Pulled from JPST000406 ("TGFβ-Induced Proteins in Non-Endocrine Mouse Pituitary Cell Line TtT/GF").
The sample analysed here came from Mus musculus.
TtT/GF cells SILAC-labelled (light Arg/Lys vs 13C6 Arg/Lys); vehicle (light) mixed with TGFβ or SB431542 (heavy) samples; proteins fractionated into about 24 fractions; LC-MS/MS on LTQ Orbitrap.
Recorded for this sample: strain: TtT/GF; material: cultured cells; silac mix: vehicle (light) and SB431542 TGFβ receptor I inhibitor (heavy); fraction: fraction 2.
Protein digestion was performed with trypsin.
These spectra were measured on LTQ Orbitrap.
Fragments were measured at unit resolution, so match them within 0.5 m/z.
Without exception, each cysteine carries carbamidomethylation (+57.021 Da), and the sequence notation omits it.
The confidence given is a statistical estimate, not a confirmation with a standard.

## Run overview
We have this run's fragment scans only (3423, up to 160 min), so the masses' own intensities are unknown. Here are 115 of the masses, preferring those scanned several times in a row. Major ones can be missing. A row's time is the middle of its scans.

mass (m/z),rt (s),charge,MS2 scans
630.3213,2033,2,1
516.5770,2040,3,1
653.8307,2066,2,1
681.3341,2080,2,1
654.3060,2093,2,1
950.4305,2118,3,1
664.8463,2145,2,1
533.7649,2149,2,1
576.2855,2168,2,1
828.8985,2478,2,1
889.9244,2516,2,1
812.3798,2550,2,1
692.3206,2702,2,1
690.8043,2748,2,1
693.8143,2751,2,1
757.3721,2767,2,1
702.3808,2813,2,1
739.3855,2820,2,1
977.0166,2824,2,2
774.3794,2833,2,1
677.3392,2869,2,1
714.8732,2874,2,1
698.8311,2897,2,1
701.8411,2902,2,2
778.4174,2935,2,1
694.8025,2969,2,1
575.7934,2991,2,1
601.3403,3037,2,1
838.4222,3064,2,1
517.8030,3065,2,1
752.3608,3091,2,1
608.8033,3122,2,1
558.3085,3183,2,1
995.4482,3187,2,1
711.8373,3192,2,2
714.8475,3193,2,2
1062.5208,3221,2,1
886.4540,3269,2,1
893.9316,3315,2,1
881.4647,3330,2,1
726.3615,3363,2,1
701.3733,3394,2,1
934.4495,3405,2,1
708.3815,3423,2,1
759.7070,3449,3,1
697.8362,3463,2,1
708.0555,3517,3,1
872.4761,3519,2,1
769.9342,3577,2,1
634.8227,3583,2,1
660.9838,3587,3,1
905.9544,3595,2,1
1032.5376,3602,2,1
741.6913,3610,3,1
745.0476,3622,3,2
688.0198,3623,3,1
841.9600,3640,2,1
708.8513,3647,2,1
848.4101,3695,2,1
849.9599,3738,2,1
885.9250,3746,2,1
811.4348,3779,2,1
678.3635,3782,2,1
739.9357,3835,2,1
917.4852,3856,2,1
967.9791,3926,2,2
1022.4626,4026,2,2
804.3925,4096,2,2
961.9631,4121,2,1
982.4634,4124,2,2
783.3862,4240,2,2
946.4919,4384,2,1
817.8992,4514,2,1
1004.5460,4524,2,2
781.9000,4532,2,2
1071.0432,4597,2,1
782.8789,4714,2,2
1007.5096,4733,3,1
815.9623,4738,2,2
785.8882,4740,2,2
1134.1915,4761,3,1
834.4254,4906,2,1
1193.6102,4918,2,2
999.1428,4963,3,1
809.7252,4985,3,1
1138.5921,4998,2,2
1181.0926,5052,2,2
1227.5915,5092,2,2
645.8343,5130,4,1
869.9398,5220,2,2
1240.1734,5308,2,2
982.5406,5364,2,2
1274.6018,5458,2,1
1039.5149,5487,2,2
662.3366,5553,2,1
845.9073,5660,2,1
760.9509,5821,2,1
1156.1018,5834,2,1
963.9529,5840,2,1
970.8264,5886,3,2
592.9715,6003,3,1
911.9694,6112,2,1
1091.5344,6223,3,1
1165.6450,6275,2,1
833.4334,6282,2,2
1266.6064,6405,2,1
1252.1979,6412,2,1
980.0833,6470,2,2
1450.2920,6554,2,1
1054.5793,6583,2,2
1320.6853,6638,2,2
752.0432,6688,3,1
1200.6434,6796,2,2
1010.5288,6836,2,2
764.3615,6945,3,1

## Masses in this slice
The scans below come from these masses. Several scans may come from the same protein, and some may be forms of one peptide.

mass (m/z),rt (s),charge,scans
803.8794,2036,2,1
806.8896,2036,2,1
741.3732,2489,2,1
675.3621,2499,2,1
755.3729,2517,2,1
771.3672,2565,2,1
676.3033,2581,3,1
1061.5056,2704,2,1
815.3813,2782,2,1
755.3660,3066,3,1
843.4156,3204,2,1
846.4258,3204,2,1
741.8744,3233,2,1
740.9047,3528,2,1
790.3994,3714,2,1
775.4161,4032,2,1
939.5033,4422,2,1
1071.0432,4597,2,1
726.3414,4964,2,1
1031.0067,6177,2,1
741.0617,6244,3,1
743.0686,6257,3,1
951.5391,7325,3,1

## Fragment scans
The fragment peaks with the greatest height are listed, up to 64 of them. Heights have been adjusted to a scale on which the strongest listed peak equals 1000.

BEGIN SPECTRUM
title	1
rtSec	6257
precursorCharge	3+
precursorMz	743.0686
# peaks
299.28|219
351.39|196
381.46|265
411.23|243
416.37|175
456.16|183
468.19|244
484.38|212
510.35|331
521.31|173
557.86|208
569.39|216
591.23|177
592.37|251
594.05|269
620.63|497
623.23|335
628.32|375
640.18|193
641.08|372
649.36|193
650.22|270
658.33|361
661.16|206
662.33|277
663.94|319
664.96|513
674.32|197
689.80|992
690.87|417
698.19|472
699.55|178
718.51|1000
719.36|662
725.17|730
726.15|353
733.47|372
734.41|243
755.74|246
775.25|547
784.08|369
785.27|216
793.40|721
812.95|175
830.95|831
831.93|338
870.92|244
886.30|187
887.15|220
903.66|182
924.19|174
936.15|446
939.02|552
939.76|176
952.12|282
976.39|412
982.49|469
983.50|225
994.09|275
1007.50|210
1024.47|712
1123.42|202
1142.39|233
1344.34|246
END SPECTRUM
Candidate: LGDAVEQGVINNSVLGYFIGR(+6)
Est. probability: 85%
Runners-up: none found
Source protein: Glycine--tRNA ligase (Gars1, Q9CZD3)
Peak identities: 718.51: y6 | 1024.47: b20++ | 939.02: b18++ | 775.25: b16-H2O++ | 982.49: b10 | 936.15: y17++ | 784.08: b16++ | 623.23: y11++ | 755.74: b15++ | 983.50: b10 M+1 | 351.39: y3 | 649.36: b13++ | 456.16: b5 | 416.37: y7++

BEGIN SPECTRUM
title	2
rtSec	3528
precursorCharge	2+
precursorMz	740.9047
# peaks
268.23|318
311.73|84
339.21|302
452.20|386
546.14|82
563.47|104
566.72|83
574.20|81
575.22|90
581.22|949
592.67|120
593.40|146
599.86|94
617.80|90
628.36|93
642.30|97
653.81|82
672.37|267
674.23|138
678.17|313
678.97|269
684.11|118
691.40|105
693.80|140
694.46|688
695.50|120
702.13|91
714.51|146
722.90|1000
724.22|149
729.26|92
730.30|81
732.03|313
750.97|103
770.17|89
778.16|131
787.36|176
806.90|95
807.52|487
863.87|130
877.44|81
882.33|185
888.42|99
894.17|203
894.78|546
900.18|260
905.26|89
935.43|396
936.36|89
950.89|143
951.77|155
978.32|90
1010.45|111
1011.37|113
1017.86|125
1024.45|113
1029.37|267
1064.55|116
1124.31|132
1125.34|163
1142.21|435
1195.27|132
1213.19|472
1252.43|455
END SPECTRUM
Candidate: VESTEQLIEIASR(+6)
Est. probability: 99%
Runners-up: none found
Source protein: Laminin subunit gamma-1 (Lamc1, P02468)
Peak identities: 581.22: y5 | 694.46: y6 | 807.52: y7 | 1252.43: y11 | 935.43: y8 | 452.20: y4 | 268.23: y2 | 732.03: precursor-H2O++ | 339.21: y3 | 1029.37: b9 | 900.18: b8 | 882.33: b8-H2O | 787.36: b7 | 674.23: b6 | 695.50: y6 M+1 | 1064.55: y9 | 1011.37: b9-H2O | 691.40: y12++ | 936.36: y8 M+1 | 770.17: b7-NH3 | 546.14: b5

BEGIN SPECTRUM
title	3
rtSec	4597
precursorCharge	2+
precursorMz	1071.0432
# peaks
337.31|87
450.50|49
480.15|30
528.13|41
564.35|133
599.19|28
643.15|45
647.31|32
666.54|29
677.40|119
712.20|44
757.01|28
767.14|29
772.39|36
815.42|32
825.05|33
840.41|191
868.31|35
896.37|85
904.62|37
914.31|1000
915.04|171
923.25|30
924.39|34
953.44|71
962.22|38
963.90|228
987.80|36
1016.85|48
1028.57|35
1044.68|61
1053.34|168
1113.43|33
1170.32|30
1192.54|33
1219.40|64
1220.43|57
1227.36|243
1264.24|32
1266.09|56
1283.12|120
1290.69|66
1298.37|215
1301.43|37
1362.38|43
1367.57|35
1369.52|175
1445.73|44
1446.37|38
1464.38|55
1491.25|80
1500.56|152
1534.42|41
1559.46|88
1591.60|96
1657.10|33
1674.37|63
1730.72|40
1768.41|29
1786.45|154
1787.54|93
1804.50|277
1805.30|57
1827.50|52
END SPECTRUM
Candidate: LTVPDDMAANCIYLNIPSK(+6)
Est. probability: 99%
Runners-up: none found
Source protein: N(G),N(G)-dimethylarginine dimethylaminohydrolase 1 (Ddah1, Q9CWS0)
Peak identities: 914.31: b9 | 1804.50: b16 | 1227.36: y10 | 963.90: y17++ | 1298.37: y11 | 840.41: y7 | 1369.52: y12 | 1500.56: y13 | 564.35: y5 | 677.40: y6 | 1559.46: b14-H2O | 337.31: y3 | 896.37: b9-H2O | 953.44: y8 | 1805.30: b16 M+1 | 1464.38: b13 | 1730.72: y15 | 1446.37: b13-H2O | 1301.43: b12 | 772.39: b7 | 1028.57: b10 | 1113.43: y9 | 815.42: a8 | 1170.32: b11-H2O

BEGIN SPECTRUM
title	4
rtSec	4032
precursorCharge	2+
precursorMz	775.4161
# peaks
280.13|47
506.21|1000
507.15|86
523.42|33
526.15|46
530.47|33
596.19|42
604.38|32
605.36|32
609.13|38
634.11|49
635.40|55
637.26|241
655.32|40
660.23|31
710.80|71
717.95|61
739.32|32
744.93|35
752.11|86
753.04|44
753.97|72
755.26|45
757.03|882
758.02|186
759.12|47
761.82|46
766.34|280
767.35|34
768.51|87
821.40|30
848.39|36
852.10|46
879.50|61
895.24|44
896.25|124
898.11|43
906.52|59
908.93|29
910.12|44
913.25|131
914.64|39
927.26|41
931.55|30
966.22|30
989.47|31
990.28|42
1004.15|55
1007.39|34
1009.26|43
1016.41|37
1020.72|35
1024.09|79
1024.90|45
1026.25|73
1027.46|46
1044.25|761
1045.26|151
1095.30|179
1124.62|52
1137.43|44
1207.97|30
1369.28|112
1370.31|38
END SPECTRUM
Candidate: LDLIAQQMMPEVR(+6)
Est. probability: 99%
Runners-up: none found
Source protein: V-type proton ATPase subunit E 1 (Atp6v1e1, P50518)
Peak identities: 506.21: y4 | 1044.25: b9 | 766.34: precursor-H2O++ | 637.26: y5 | 1095.30: y9 | 1045.26: b9 M+1 | 913.25: b8 | 896.25: y7 | 1369.28: b12 | 507.15: y4 M+1 | 1026.25: b9-H2O | 280.13: y2 | 526.15: b5 | 895.24: b8-H2O | 1370.31: b12 M+1

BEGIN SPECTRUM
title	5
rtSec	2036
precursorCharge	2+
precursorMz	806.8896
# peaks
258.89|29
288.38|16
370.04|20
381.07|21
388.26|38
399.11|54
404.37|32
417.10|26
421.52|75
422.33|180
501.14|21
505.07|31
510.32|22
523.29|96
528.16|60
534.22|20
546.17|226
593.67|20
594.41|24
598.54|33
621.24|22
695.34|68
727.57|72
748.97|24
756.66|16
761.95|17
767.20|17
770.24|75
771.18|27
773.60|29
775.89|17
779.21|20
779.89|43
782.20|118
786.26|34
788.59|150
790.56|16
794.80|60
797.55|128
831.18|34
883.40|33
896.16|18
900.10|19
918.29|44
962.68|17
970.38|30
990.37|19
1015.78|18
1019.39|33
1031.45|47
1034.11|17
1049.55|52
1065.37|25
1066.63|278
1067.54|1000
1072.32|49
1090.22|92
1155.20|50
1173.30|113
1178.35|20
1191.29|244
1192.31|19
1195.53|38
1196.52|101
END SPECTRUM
Candidate: SAEEEPSTSTATPTAK(+6)
Est. probability: 99%
Runners-up: none found
Source protein: RING-type E3 ubiquitin-protein ligase PPIL2 (Ppil2, Q9D787)
Peak identities: 1067.54: y11 | 1191.29: b12 | 546.17: b5 | 422.33: y4 | 797.55: precursor-H2O++ | 782.20: y8 | 1173.30: b12-H2O | 1196.52: y12 | 523.29: y5 | 1090.22: b11 | 695.34: y7 | 528.16: b5-H2O | 399.11: b4-H2O | 1049.55: y11-H2O | 1072.32: b11-H2O | 918.29: b9 | 831.18: b8 | 1019.39: b10 | 883.40: y9 | 970.38: y10 | 417.10: b4 | 594.41: y6 | 1192.31: b12 M+1

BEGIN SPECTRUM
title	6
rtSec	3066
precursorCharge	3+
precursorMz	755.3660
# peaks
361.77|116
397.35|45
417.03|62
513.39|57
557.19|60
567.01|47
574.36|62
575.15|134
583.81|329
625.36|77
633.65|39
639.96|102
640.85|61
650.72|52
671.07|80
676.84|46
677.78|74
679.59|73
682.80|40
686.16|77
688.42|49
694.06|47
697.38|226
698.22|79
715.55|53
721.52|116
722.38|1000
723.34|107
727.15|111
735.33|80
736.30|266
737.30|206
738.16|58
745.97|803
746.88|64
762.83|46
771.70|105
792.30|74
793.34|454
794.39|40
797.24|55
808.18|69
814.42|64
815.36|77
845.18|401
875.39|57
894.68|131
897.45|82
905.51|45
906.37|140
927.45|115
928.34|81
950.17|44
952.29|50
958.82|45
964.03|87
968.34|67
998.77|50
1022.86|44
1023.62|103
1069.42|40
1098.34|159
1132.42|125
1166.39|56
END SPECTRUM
Candidate: SMEQVCGGDK(+6)PYIAPSDLER(+6)
Est. probability: 99%
Runners-up: none found
Source protein: Atlastin-2 (Atl2, Q6PA06)
Peak identities: 722.38: y6 | 793.34: y7 | 845.18: y15++ | 583.81: y10++ | 736.30: b13++ | 1098.34: b10 | 906.37: y8 | 575.15: b5 | 894.68: y16++ | 361.77: y6++ | 723.34: y6 M+1 | 771.70: b14++ | 1023.62: y18++ | 639.96: y17+++ | 735.33: b6 | 625.36: y5 | 792.30: b7 | 557.19: b5-H2O | 650.72: y11++ | 958.82: y17++ | 794.39: y7 M+1 | 1069.42: y9

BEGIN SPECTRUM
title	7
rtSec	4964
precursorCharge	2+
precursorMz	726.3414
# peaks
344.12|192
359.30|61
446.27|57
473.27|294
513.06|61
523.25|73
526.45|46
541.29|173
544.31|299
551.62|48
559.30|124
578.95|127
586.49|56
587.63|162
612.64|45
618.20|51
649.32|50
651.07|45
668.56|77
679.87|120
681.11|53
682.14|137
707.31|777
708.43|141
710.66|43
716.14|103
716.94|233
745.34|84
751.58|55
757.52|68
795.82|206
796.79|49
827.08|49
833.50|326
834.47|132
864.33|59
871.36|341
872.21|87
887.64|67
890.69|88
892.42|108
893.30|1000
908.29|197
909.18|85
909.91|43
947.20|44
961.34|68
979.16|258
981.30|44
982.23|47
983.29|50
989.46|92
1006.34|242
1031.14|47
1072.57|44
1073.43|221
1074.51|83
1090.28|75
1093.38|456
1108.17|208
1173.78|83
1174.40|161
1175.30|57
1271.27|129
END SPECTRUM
Candidate: DGWSLWYAEYR(+6)
Est. probability: 99%
Runners-up: none found
Source protein: Elongation factor 1-gamma (Eef1g, Q9D8N0)
Peak identities: 893.30: y6 | 707.31: y5 | 1093.38: y8 | 544.31: y4 | 473.27: y3 | 979.16: b8 | 1006.34: y7 | 1108.17: b9 | 908.29: b7 | 344.12: y2 | 708.43: y5 M+1 | 1271.27: b10 | 559.30: b5 | 989.46: y7-NH3 | 909.18: b7 M+1 | 745.34: b6 | 1090.28: b9-H2O | 961.34: b8-H2O

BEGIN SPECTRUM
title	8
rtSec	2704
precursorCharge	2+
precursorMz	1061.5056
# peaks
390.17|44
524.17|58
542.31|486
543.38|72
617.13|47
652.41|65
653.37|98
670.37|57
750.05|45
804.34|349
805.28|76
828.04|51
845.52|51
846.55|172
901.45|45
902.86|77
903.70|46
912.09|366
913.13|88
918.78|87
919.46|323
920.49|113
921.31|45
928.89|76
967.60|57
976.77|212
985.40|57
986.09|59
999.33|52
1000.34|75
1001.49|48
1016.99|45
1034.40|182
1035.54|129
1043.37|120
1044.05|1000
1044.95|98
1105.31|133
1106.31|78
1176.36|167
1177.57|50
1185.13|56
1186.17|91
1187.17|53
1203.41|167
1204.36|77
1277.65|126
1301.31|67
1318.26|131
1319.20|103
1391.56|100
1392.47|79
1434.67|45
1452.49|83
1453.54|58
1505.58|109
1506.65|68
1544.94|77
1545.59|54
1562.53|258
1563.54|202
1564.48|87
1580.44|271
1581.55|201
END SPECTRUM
Candidate: LGEMWNNTAADDK(+6)QPYEK(+6)
Est. probability: 99%
Runners-up: none found
Source protein: High mobility group protein B1 (Hmgb1, P63158)
Peak identities: 542.31: y4 | 912.09: y15++ | 804.34: y6 | 919.46: y7 | 1580.44: b14 | 1562.53: b14-H2O | 1581.55: b14 M+1 | 1034.40: y8 | 846.55: y14++ | 1176.36: y10 | 1203.41: b11 | 1105.31: y9 | 1318.26: b12 | 1035.54: y8 M+1 | 1277.65: y11 | 920.49: y7 M+1 | 1505.58: y13 | 1319.20: b12 M+1 | 1391.56: y12 | 1452.49: b13 | 1392.47: y12 M+1 | 1106.31: y9 M+1 | 1204.36: b11 M+1 | 805.28: y6 M+1 | 1000.34: b9-NH3 | 543.38: y4 M+1 | 1506.65: y13 M+1 | 1301.31: b12-NH3 | 1453.54: b13 M+1 | 524.17: y4-H2O | 670.37: y5 | 999.33: b9-H2O | 828.04: b7-NH3 | 1001.49: b9-NH3 M+1 | 617.13: b5 | 1434.67: b13-H2O | 901.45: y7-H2O

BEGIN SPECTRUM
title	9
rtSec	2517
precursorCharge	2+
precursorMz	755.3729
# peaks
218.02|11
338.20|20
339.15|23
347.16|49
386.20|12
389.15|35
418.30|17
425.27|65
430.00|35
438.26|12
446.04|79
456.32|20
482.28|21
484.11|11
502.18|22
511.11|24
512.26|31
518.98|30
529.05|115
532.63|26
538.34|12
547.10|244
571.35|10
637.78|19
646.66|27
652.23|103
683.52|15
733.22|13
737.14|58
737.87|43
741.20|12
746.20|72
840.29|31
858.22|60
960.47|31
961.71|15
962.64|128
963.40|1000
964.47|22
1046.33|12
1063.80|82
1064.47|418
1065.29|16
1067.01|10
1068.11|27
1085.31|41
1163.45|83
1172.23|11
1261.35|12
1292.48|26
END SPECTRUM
Candidate: GCEVTPDVNISGQK(+6)
Est. probability: 99%
Runners-up: none found
Source protein: Fermitin family homolog 2 (Fermt2, Q8CIB5)
Peak identities: 963.40: y9 | 1064.47: y10 | 547.10: b5 | 529.05: b5-H2O | 652.23: y6 | 1163.45: y11 | 446.04: b4 | 746.20: precursor-H2O++ | 858.22: b8 | 347.16: b3 | 1085.31: b10 | 840.29: b8-H2O | 518.98: a5 | 646.66: y12++ | 1292.48: y12 | 532.63: y10++ | 964.47: y9 M+1 | 482.28: y9++ | 338.20: y3 | 1065.29: y10 M+1 | 741.20: b7-H2O

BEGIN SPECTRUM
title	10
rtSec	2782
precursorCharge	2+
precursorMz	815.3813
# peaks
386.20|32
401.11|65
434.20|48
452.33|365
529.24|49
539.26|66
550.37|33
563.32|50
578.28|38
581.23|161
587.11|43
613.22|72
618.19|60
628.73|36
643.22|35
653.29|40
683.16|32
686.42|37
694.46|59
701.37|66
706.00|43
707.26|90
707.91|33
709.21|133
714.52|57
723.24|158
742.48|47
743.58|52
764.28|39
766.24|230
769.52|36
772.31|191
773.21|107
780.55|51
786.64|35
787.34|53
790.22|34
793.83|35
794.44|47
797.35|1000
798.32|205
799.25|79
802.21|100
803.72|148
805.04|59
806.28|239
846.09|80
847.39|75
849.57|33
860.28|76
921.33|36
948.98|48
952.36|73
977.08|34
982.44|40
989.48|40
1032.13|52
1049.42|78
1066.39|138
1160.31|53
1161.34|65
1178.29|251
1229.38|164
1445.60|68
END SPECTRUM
Candidate: LASEYNWGGAEPSDK(+6)
Est. probability: 99%
Runners-up: none found
Source protein: N-terminal kinase-like protein (Scyl1, Q9EQC5)
Peak identities: 452.33: y4 | 1178.29: b11 | 806.28: precursor-H2O++ | 766.24: y8 | 1229.38: y11 | 581.23: y5 | 723.24: y13++ | 1066.39: y10 | 709.21: y7 | 847.39: b7-NH3 | 952.36: y9 | 1445.60: y13 | 401.11: b4 | 1161.34: b11-NH3 | 1160.31: b11-H2O | 563.32: y5-H2O | 434.20: y4-H2O | 921.33: b8

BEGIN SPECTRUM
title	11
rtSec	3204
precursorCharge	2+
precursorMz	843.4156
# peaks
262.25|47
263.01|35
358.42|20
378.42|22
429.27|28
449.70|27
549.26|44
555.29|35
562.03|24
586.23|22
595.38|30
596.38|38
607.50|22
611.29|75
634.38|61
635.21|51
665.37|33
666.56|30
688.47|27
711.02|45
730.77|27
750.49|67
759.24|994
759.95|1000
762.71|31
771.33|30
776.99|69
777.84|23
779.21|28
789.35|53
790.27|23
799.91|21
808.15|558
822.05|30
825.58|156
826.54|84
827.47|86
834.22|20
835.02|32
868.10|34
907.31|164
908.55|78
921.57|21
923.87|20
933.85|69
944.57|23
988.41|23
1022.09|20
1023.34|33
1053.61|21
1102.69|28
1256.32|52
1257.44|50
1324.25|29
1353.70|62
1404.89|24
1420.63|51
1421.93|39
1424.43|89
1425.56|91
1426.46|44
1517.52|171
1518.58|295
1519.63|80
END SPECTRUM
Candidate: APPPSLTDCIGTVDSR
Est. probability: 99%
Runners-up: none found
Source protein: Charged multivesicular body protein 5 (Chmp5, Q9D7S9)
Peak identities: 759.24: y14++ | 808.15: y15++ | 1517.52: y14 | 907.31: y8 | 1425.56: b14 M+1 | 1424.43: b14 | 634.38: y6 | 1420.63: y13 | 262.25: y2 | 779.21: b8

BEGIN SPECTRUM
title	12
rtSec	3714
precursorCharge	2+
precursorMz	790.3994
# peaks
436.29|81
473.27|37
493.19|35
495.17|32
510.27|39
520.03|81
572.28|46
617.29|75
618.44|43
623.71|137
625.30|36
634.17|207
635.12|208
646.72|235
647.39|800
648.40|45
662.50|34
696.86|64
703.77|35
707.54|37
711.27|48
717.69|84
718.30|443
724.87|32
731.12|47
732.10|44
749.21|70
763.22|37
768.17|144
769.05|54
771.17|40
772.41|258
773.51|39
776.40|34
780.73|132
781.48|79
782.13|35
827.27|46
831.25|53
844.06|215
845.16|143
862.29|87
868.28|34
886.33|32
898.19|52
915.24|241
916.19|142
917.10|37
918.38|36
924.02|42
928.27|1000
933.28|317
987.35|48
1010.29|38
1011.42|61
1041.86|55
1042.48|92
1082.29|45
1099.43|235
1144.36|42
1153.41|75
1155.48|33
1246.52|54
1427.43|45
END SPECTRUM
Candidate: EGFFGNPLAPNPADK(+6)
Est. probability: 99%
Runners-up: none found
Source protein: Laminin subunit gamma-1 (Lamc1, P02468)
Peak identities: 928.27: y9 | 647.39: y6 | 718.30: y7 | 933.28: b9 | 915.24: b9-H2O | 1099.43: y11 | 635.12: b6-NH3 | 634.17: b6-H2O | 916.19: b9-H2O M+1 | 623.71: y12++ | 1042.48: y10 | 862.29: b8 | 520.03: b5-H2O | 436.29: y4 | 749.21: b7 | 1246.52: y12 | 831.25: y8 | 731.12: b7-H2O | 1427.43: b14 | 648.40: y6 M+1 | 1144.36: b11 | 510.27: a5

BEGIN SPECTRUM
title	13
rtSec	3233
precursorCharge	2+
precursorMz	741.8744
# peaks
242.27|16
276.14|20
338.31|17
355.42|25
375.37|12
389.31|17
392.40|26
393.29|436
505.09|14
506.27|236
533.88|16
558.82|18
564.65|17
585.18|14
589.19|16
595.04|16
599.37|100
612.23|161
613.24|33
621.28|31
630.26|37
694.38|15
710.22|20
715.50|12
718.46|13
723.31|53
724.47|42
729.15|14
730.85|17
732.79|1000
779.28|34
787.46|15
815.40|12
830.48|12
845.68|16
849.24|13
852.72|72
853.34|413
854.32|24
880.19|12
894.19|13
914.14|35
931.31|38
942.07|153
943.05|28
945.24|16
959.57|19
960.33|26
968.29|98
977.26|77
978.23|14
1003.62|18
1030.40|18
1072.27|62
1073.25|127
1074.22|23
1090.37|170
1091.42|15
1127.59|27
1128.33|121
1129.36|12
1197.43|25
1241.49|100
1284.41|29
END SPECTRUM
Candidate: QLICDPSYIPDR(+6)
Est. probability: 99%
Runners-up: none found
Source protein: Rab GDP dissociation inhibitor alpha (Gdi1, P50396)
Peak identities: 732.79: precursor-H2O++ | 393.29: y3 | 853.34: y7 | 506.27: y4 | 1090.37: b9 | 612.23: b5-H2O | 1073.25: b9-NH3 | 1128.33: y9 | 1241.49: y10 | 968.29: y8 | 977.26: b8 | 1072.27: b9-H2O | 630.26: b5 | 621.28: y10++ | 1284.41: b11-H2O | 960.33: b8-NH3 | 854.32: y7 M+1 | 1074.22: b9-NH3 M+1 | 1091.42: b9 M+1 | 978.23: b8 M+1 | 1129.36: y9 M+1

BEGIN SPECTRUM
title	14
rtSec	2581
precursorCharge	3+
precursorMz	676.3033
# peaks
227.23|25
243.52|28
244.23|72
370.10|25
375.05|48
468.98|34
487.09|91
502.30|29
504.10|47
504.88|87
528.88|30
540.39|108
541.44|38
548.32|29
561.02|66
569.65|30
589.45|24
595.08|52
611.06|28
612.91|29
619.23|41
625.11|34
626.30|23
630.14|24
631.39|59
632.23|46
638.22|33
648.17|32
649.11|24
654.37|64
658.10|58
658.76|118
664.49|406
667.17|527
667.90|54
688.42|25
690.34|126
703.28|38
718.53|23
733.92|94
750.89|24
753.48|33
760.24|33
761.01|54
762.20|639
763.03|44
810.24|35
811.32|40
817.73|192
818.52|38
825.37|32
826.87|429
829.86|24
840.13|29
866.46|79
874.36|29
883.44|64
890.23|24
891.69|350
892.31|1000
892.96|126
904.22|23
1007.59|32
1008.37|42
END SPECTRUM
Candidate: DQMEGSPNSSESFEHIAR(+6)
Est. probability: 90%
Runners-up: none found
Source protein: Protein PRRC2C (Prrc2c, Q3TLH4)
Peak identities: 892.31: y16++ | 762.20: y14++ | 826.87: y15++ | 817.73: y15-H2O++ | 690.34: y12++ | 733.92: y13++ | 487.09: b4-NH3 | 631.39: y5 | 375.05: b3 | 504.10: b4 | 648.17: b6 | 502.30: y4

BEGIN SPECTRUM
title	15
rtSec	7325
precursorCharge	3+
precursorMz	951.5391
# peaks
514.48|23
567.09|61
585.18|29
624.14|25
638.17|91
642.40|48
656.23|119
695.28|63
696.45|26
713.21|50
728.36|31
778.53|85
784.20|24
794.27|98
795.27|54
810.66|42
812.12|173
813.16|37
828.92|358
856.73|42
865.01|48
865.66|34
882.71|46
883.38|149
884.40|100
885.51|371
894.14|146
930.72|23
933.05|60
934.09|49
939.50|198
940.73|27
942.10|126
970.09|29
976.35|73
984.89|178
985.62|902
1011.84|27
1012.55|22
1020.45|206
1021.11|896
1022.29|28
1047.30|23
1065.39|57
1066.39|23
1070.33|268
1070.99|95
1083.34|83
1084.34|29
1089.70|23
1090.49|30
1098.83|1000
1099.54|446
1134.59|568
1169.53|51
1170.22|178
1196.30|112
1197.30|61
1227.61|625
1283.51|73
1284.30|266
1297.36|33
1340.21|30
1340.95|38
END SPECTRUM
Candidate: TALLDAAGVASLLTTAEAVVTEIPK(+6)EEK(+6)
Est. probability: 99%
Runners-up: none found
Source protein: 60 kDa heat shock protein, mitochondrial (Hspd1, P63038)
Peak identities: 1098.83: y21++ | 985.62: y18++ or y8 | 1021.11: y19++ | 1227.61: y24++ | 1134.59: y22++ | 885.51: y16++ | 828.92: y15++ | 1070.33: y20++ | 1284.30: y25++ | 984.89: b21++ | 1170.22: y23++ | 812.12: b9 | 883.38: b10 | 894.14: y26+++ | 942.10: y17++ | 656.23: b7 | 794.27: b9-H2O | 638.17: b7-H2O | 778.53: y14++ | 1083.34: b12 | 695.28: b8-H2O | 1065.39: b12-H2O | 795.27: b9-H2O M+1 | 713.21: b8 | 642.40: y5 | 1340.95: y26++ | 813.16: b9 M+1 | 1084.34: b12 M+1 | 585.18: b6 | 696.45: b8-H2O M+1 | 1066.39: b12-H2O M+1

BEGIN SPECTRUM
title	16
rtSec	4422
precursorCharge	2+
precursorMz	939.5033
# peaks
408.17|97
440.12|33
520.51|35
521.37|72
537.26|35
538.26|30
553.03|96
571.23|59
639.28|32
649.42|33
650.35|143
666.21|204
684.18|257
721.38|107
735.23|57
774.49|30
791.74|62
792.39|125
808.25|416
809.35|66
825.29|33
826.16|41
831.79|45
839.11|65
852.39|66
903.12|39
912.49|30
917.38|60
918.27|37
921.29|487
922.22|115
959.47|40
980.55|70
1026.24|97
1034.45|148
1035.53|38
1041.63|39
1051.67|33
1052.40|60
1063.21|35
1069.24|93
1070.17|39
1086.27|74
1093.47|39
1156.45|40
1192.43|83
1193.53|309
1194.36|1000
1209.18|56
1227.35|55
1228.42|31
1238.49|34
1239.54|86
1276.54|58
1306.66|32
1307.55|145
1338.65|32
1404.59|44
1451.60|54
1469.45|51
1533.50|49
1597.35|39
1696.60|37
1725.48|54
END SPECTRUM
Candidate: TVQELLPASFGPEDLQK(+6)
Est. probability: 99%
Runners-up: none found
Source protein: Cytidine deaminase (Cda, P56389)
Peak identities: 1194.36: y11 | 921.29: b9-H2O | 684.18: b6 | 666.21: b6-H2O | 1307.55: y12 | 792.39: y7 | 922.22: b9-H2O M+1 | 1026.24: y9 | 553.03: b5-H2O | 1069.24: b10-NH3 | 1086.27: b10 | 852.39: b8 | 571.23: b5 | 735.23: y6 | 1070.17: b10-NH3 M+1 | 440.12: b4-H2O

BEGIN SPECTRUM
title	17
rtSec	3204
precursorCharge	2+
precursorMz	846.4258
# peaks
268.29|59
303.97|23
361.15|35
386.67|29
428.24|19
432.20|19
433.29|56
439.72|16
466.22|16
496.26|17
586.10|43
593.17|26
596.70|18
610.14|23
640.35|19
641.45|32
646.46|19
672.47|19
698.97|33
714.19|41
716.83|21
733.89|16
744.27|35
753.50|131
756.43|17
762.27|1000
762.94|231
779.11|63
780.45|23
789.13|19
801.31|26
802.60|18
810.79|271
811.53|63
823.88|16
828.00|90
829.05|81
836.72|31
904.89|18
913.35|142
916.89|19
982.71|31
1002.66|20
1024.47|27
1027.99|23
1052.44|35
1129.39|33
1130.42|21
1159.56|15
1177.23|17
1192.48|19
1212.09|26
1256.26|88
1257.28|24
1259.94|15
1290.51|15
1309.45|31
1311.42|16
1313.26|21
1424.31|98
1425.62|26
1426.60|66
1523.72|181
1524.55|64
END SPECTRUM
Compared with scan 11, this peptide measures about 6.02 Da heavier. Shared peaks include scan 11's b8 and b14. Moved by the same mass, divided by the ion's charge: that scan's y2 to 268.29, y8 to 913.35, y13 to 1426.60, y14 to 1523.72, y14++ to 762.27.
Candidate: APPPSLTDCIGTVDSR(+6)
Est. probability: 99%
Runners-up: none found
Source protein: Charged multivesicular body protein 5 (Chmp5, Q9D7S9)
Peak identities: 762.27: y14++ | 810.79: y15++ | 1523.72: y14 | 913.35: y8 | 753.50: y7 or y14-H2O++ | 1424.31: b14 | 1426.60: y13 | 1524.55: y14 M+1 | 779.11: b8 | 268.29: y2 | 1052.44: b10 | 1129.39: y10 | 1309.45: b13 | 1024.47: a10 | 1130.42: y10 M+1

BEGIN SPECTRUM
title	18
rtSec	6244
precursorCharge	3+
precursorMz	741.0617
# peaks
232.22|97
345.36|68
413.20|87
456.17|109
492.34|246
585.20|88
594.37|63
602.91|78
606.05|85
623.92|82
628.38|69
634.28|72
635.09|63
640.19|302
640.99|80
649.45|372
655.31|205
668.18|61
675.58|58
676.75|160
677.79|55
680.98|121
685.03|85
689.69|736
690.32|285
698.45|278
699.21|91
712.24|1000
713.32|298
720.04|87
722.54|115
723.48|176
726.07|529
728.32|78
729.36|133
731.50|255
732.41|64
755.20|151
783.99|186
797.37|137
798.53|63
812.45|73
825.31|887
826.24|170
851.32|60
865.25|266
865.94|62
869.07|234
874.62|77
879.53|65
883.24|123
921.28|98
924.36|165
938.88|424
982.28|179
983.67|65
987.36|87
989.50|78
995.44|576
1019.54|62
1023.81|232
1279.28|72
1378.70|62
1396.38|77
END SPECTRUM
Against scan 1, this peptide measures about 6.02 Da lighter. Recurring here: that scan's b5, b10, b13++, b16++ and b18++. Moved by the same mass, divided by the ion's charge: scan 1's y6 to 712.24, y7++ to 413.20.
Candidate: LGDAVEQGVINNSVLGYFIGR
Est. probability: 99%
Runners-up: none found
Source protein: Glycine--tRNA ligase (Gars1, Q9CZD3)
Peak identities: 712.24: y6 | 825.31: y7 | 689.69: b14-H2O++ | 995.44: b19++ | 726.07: y13++ | 938.88: b18++ | 649.45: b13++ | 640.19: b13-H2O++ | 865.25: b17++ | 492.34: y4 | 869.07: b9 | 1023.81: b20++ | 655.31: y5 | 783.99: b16++ | 982.28: b10 | 826.24: y7 M+1 | 924.36: y8 | 676.75: y12++ | 755.20: b15++ or y14++ | 883.24: y16++ | 456.17: b5 | 232.22: y2 | 585.20: b6 | 413.20: y7++ | 606.05: b12++ | 1378.70: b14-H2O | 851.32: b9-H2O

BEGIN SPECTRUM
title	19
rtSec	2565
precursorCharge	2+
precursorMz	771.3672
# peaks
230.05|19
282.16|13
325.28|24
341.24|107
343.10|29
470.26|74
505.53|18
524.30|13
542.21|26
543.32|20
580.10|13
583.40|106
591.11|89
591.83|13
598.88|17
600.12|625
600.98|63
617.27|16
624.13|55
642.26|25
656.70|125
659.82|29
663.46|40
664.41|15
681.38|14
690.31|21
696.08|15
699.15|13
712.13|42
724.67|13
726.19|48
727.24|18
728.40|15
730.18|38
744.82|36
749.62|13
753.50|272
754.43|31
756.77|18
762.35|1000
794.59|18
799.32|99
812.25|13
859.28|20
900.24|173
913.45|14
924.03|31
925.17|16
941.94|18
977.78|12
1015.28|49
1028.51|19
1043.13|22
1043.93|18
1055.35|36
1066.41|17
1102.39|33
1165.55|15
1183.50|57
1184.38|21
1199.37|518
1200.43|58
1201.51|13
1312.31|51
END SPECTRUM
Candidate: QTLPSDTSELECR(+6)
Est. probability: 99%
Runners-up: none found
Source protein: Actin-binding protein WASF2 (Wasf2, Q8BH43)
Peak identities: 762.35: precursor-H2O++ | 600.12: y10++ | 1199.37: y10 | 900.24: y7 | 656.70: y11++ | 341.24: y2 | 583.40: y4 | 799.32: y6 | 591.11: y10-H2O++ | 470.26: y3 | 1200.43: y10 M+1 | 1183.50: b11-H2O | 624.13: b6-H2O | 1312.31: y11 | 1015.28: y8 | 726.19: b7-NH3 | 712.13: y5 | 1055.35: b10-NH3 | 1102.39: y9 | 343.10: b3 | 642.26: b6 | 727.24: b7-NH3 M+1

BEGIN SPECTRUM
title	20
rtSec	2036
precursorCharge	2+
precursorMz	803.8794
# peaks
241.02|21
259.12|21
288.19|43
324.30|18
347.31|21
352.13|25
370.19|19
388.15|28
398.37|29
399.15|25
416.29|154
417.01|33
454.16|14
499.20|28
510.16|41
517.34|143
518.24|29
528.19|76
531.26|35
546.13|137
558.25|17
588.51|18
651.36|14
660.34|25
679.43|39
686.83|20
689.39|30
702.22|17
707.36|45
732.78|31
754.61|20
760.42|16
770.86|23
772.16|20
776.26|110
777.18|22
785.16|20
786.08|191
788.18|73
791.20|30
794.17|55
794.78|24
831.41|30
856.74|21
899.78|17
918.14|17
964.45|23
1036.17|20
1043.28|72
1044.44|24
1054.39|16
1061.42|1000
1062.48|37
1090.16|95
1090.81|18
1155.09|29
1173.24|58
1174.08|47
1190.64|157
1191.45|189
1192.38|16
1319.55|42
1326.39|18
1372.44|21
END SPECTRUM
Relative to scan 5, this peptide measures about 6.02 Da lighter. Shared peaks include scan 5's b4, b5, b8, b11 and b12. Shifted by that mass: scan 5's y4 to 416.29, y5 to 517.34, y7 to 689.39, y8 to 776.26, y10 to 964.45.
Candidate: SAEEEPSTSTATPTAK
Est. probability: 99%
Runners-up: none found
Source protein: RING-type E3 ubiquitin-protein ligase PPIL2 (Ppil2, Q9D787)
Peak identities: 1061.42: y11 | 1191.45: b12 | 1190.64: y12 | 416.29: y4 | 517.34: y5 | 546.13: b5 | 776.26: y8 | 1090.16: b11 | 528.19: b5-H2O | 288.19: b3 | 1319.55: y13 | 531.26: y11++ | 417.01: b4 | 689.39: y7 | 831.41: b8 | 499.20: y5-H2O | 660.34: y13++ | 794.78: precursor-H2O++ | 964.45: y10 | 777.18: y8 M+1 | 1192.38: b12 M+1

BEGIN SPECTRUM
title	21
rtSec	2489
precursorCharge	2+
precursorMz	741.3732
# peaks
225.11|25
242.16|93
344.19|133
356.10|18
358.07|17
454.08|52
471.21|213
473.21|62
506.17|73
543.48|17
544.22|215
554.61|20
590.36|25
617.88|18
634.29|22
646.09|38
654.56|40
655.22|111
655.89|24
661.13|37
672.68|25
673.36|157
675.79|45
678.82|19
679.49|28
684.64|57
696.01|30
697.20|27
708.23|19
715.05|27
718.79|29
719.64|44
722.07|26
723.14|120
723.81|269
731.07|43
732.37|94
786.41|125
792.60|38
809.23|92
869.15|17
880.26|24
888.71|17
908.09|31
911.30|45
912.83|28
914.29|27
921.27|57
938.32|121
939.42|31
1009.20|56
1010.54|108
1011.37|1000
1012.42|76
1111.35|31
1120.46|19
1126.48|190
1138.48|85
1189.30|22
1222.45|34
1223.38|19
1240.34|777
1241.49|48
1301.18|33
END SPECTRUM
Candidate: LQNDPQLEAEYR(+6)
Est. probability: 99%
Runners-up: none found
Source protein: Periplakin (Ppl, Q9R269)
Peak identities: 1011.37: y8 | 1240.34: y10 | 544.22: y4 | 471.21: b4 | 1126.48: y9 | 673.36: y5 | 344.19: y2 | 786.41: y6 | 938.32: b8 | 655.22: y5-H2O | 732.37: precursor-H2O++ | 242.16: b2 | 809.23: b7 | 1138.48: b10 | 1012.42: y8 M+1 | 506.17: y8++ | 473.21: y3 | 921.27: b8-NH3 | 454.08: b4-NH3 | 1241.49: y10 M+1 | 1222.45: y10-H2O | 939.42: b8 M+1 | 914.29: y7 | 225.11: b2-NH3 | 1223.38: y10-H2O M+1 | 1120.46: b10-H2O | 356.10: b3

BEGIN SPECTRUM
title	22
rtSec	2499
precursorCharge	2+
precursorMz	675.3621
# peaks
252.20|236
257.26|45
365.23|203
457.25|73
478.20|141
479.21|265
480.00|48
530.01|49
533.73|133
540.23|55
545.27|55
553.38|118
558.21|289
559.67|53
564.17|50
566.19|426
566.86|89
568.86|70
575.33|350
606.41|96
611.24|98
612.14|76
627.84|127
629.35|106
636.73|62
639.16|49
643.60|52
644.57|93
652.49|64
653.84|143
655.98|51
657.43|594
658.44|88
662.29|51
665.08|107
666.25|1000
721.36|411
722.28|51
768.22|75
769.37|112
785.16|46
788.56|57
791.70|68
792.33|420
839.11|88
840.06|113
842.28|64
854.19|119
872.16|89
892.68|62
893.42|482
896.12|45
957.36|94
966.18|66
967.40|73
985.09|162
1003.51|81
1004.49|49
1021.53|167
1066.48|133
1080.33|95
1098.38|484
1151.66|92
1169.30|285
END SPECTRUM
Candidate: AEQQTADQLLAR(+6)
Est. probability: 99%
Runners-up: none found
Source protein: Laminin subunit gamma-1 (Lamc1, P02468)
Peak identities: 666.25: precursor-H2O++ | 1098.38: b10 | 893.42: y8 | 566.19: y10-H2O++ | 792.33: y7 | 721.36: y6 | 575.33: y10++ | 558.21: b5 | 1169.30: b11 | 252.20: y2 | 365.23: y3 | 1021.53: y9 | 478.20: y4 | 854.19: b8-H2O | 629.35: b6 | 611.24: b6-H2O | 606.41: y5 | 1080.33: b10-H2O | 957.36: a9 | 872.16: b8 | 1003.51: y9-H2O | 457.25: b4 | 967.40: b9-H2O | 540.23: b5-H2O | 722.28: y6 M+1

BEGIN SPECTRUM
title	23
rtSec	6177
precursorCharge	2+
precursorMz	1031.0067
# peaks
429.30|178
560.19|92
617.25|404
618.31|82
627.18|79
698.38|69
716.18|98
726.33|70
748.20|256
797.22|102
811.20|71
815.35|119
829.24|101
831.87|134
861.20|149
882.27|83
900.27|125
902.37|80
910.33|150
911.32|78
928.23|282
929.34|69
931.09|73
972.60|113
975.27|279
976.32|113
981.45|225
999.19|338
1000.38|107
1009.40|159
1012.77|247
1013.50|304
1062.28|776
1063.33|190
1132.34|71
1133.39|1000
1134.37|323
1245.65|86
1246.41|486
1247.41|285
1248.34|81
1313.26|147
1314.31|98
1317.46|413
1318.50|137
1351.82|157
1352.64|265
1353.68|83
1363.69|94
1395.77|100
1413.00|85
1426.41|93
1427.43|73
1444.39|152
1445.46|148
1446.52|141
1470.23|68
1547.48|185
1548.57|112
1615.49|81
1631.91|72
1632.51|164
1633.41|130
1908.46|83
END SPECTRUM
Candidate: VPSTETEALASNLMGMFEK(+6)
Est. probability: 99%
Runners-up: none found
Source protein: Rab GDP dissociation inhibitor alpha (Gdi1, P50396)
Peak identities: 1133.39: y10 | 1062.28: y9 | 1246.41: y11 | 1317.46: y12 | 617.25: y5 | 999.19: b10 | 1134.37: y10 M+1 | 1247.41: y11 M+1 | 928.23: b9 | 975.27: y8 | 748.20: y6 | 981.45: y18++ | 1063.33: y9 M+1 | 1547.48: y14 | 1632.51: b16 | 1444.39: b14 | 910.33: b9-H2O | 861.20: y7 | 1445.46: b14 M+1 | 1446.52: y13 | 1318.50: y12 M+1 | 1633.41: b16 M+1 | 900.27: a9 | 815.35: b8 | 976.32: y8 M+1 | 1548.57: y14 M+1 | 1000.38: b10 M+1 | 797.22: b8-H2O | 716.18: a7 | 1426.41: b14-H2O | 560.19: y4 | 618.31: y5 M+1 | 1615.49: b16-NH3 | 911.32: b9-H2O M+1 | 929.34: b9 M+1

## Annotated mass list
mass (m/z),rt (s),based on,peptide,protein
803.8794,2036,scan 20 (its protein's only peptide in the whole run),SAEEEPSTSTATPTAK,Ppil2 (rests on one peptide)
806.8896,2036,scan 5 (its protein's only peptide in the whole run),SAEEEPSTSTATPTAK(+6),Ppil2 (rests on one peptide)
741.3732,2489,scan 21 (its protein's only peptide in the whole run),LQNDPQLEAEYR(+6),Ppl (rests on one peptide)
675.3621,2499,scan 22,AEQQTADQLLAR(+6),Lamc1
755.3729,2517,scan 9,GCEVTPDVNISGQK(+6),Fermt2
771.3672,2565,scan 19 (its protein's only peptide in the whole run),QTLPSDTSELECR(+6),Wasf2 (rests on one peptide)
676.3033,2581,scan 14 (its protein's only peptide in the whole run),DQMEGSPNSSESFEHIAR(+6),Prrc2c (rests on one peptide)
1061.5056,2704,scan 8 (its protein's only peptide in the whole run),LGEMWNNTAADDK(+6)QPYEK(+6),Hmgb1 (rests on one peptide)
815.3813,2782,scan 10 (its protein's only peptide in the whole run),LASEYNWGGAEPSDK(+6),Scyl1 (rests on one peptide)
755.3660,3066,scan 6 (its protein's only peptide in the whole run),SMEQVCGGDK(+6)PYIAPSDLER(+6),Atl2 (rests on one peptide)
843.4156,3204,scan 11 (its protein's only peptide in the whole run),APPPSLTDCIGTVDSR,Chmp5 (rests on one peptide)
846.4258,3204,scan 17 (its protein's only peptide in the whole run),APPPSLTDCIGTVDSR(+6),Chmp5 (rests on one peptide)
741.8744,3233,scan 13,QLICDPSYIPDR(+6),Gdi1
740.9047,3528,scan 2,VESTEQLIEIASR(+6),Lamc1
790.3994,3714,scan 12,EGFFGNPLAPNPADK(+6),Lamc1
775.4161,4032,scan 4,LDLIAQQMMPEVR(+6),Atp6v1e1
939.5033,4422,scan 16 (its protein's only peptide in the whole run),TVQELLPASFGPEDLQK(+6),Cda (rests on one peptide)
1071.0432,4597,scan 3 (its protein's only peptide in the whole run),LTVPDDMAANCIYLNIPSK(+6),Ddah1 (rests on one peptide)
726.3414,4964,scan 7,DGWSLWYAEYR(+6),Eef1g
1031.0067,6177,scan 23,VPSTETEALASNLMGMFEK(+6),Gdi1
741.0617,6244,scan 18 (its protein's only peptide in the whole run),LGDAVEQGVINNSVLGYFIGR,Gars1 (rests on one peptide)
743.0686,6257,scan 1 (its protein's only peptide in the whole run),LGDAVEQGVINNSVLGYFIGR(+6),Gars1 (rests on one peptide)
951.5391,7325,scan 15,TALLDAAGVASLLTTAEAVVTEIPK(+6)EEK(+6),Hspd1

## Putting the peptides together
- Scans 2, 12 and 22: 3 peptides of Laminin subunit gamma-1 (Lamc1, P02468). These scans cover residues 864-878, 1136-1148 and 1328-1339 of its 1607 residues.
- Scans 13 and 23: 2 peptides of Rab GDP dissociation inhibitor alpha (Gdi1, P50396). These scans cover residues 119-137 and 279-290 of its 447 residues.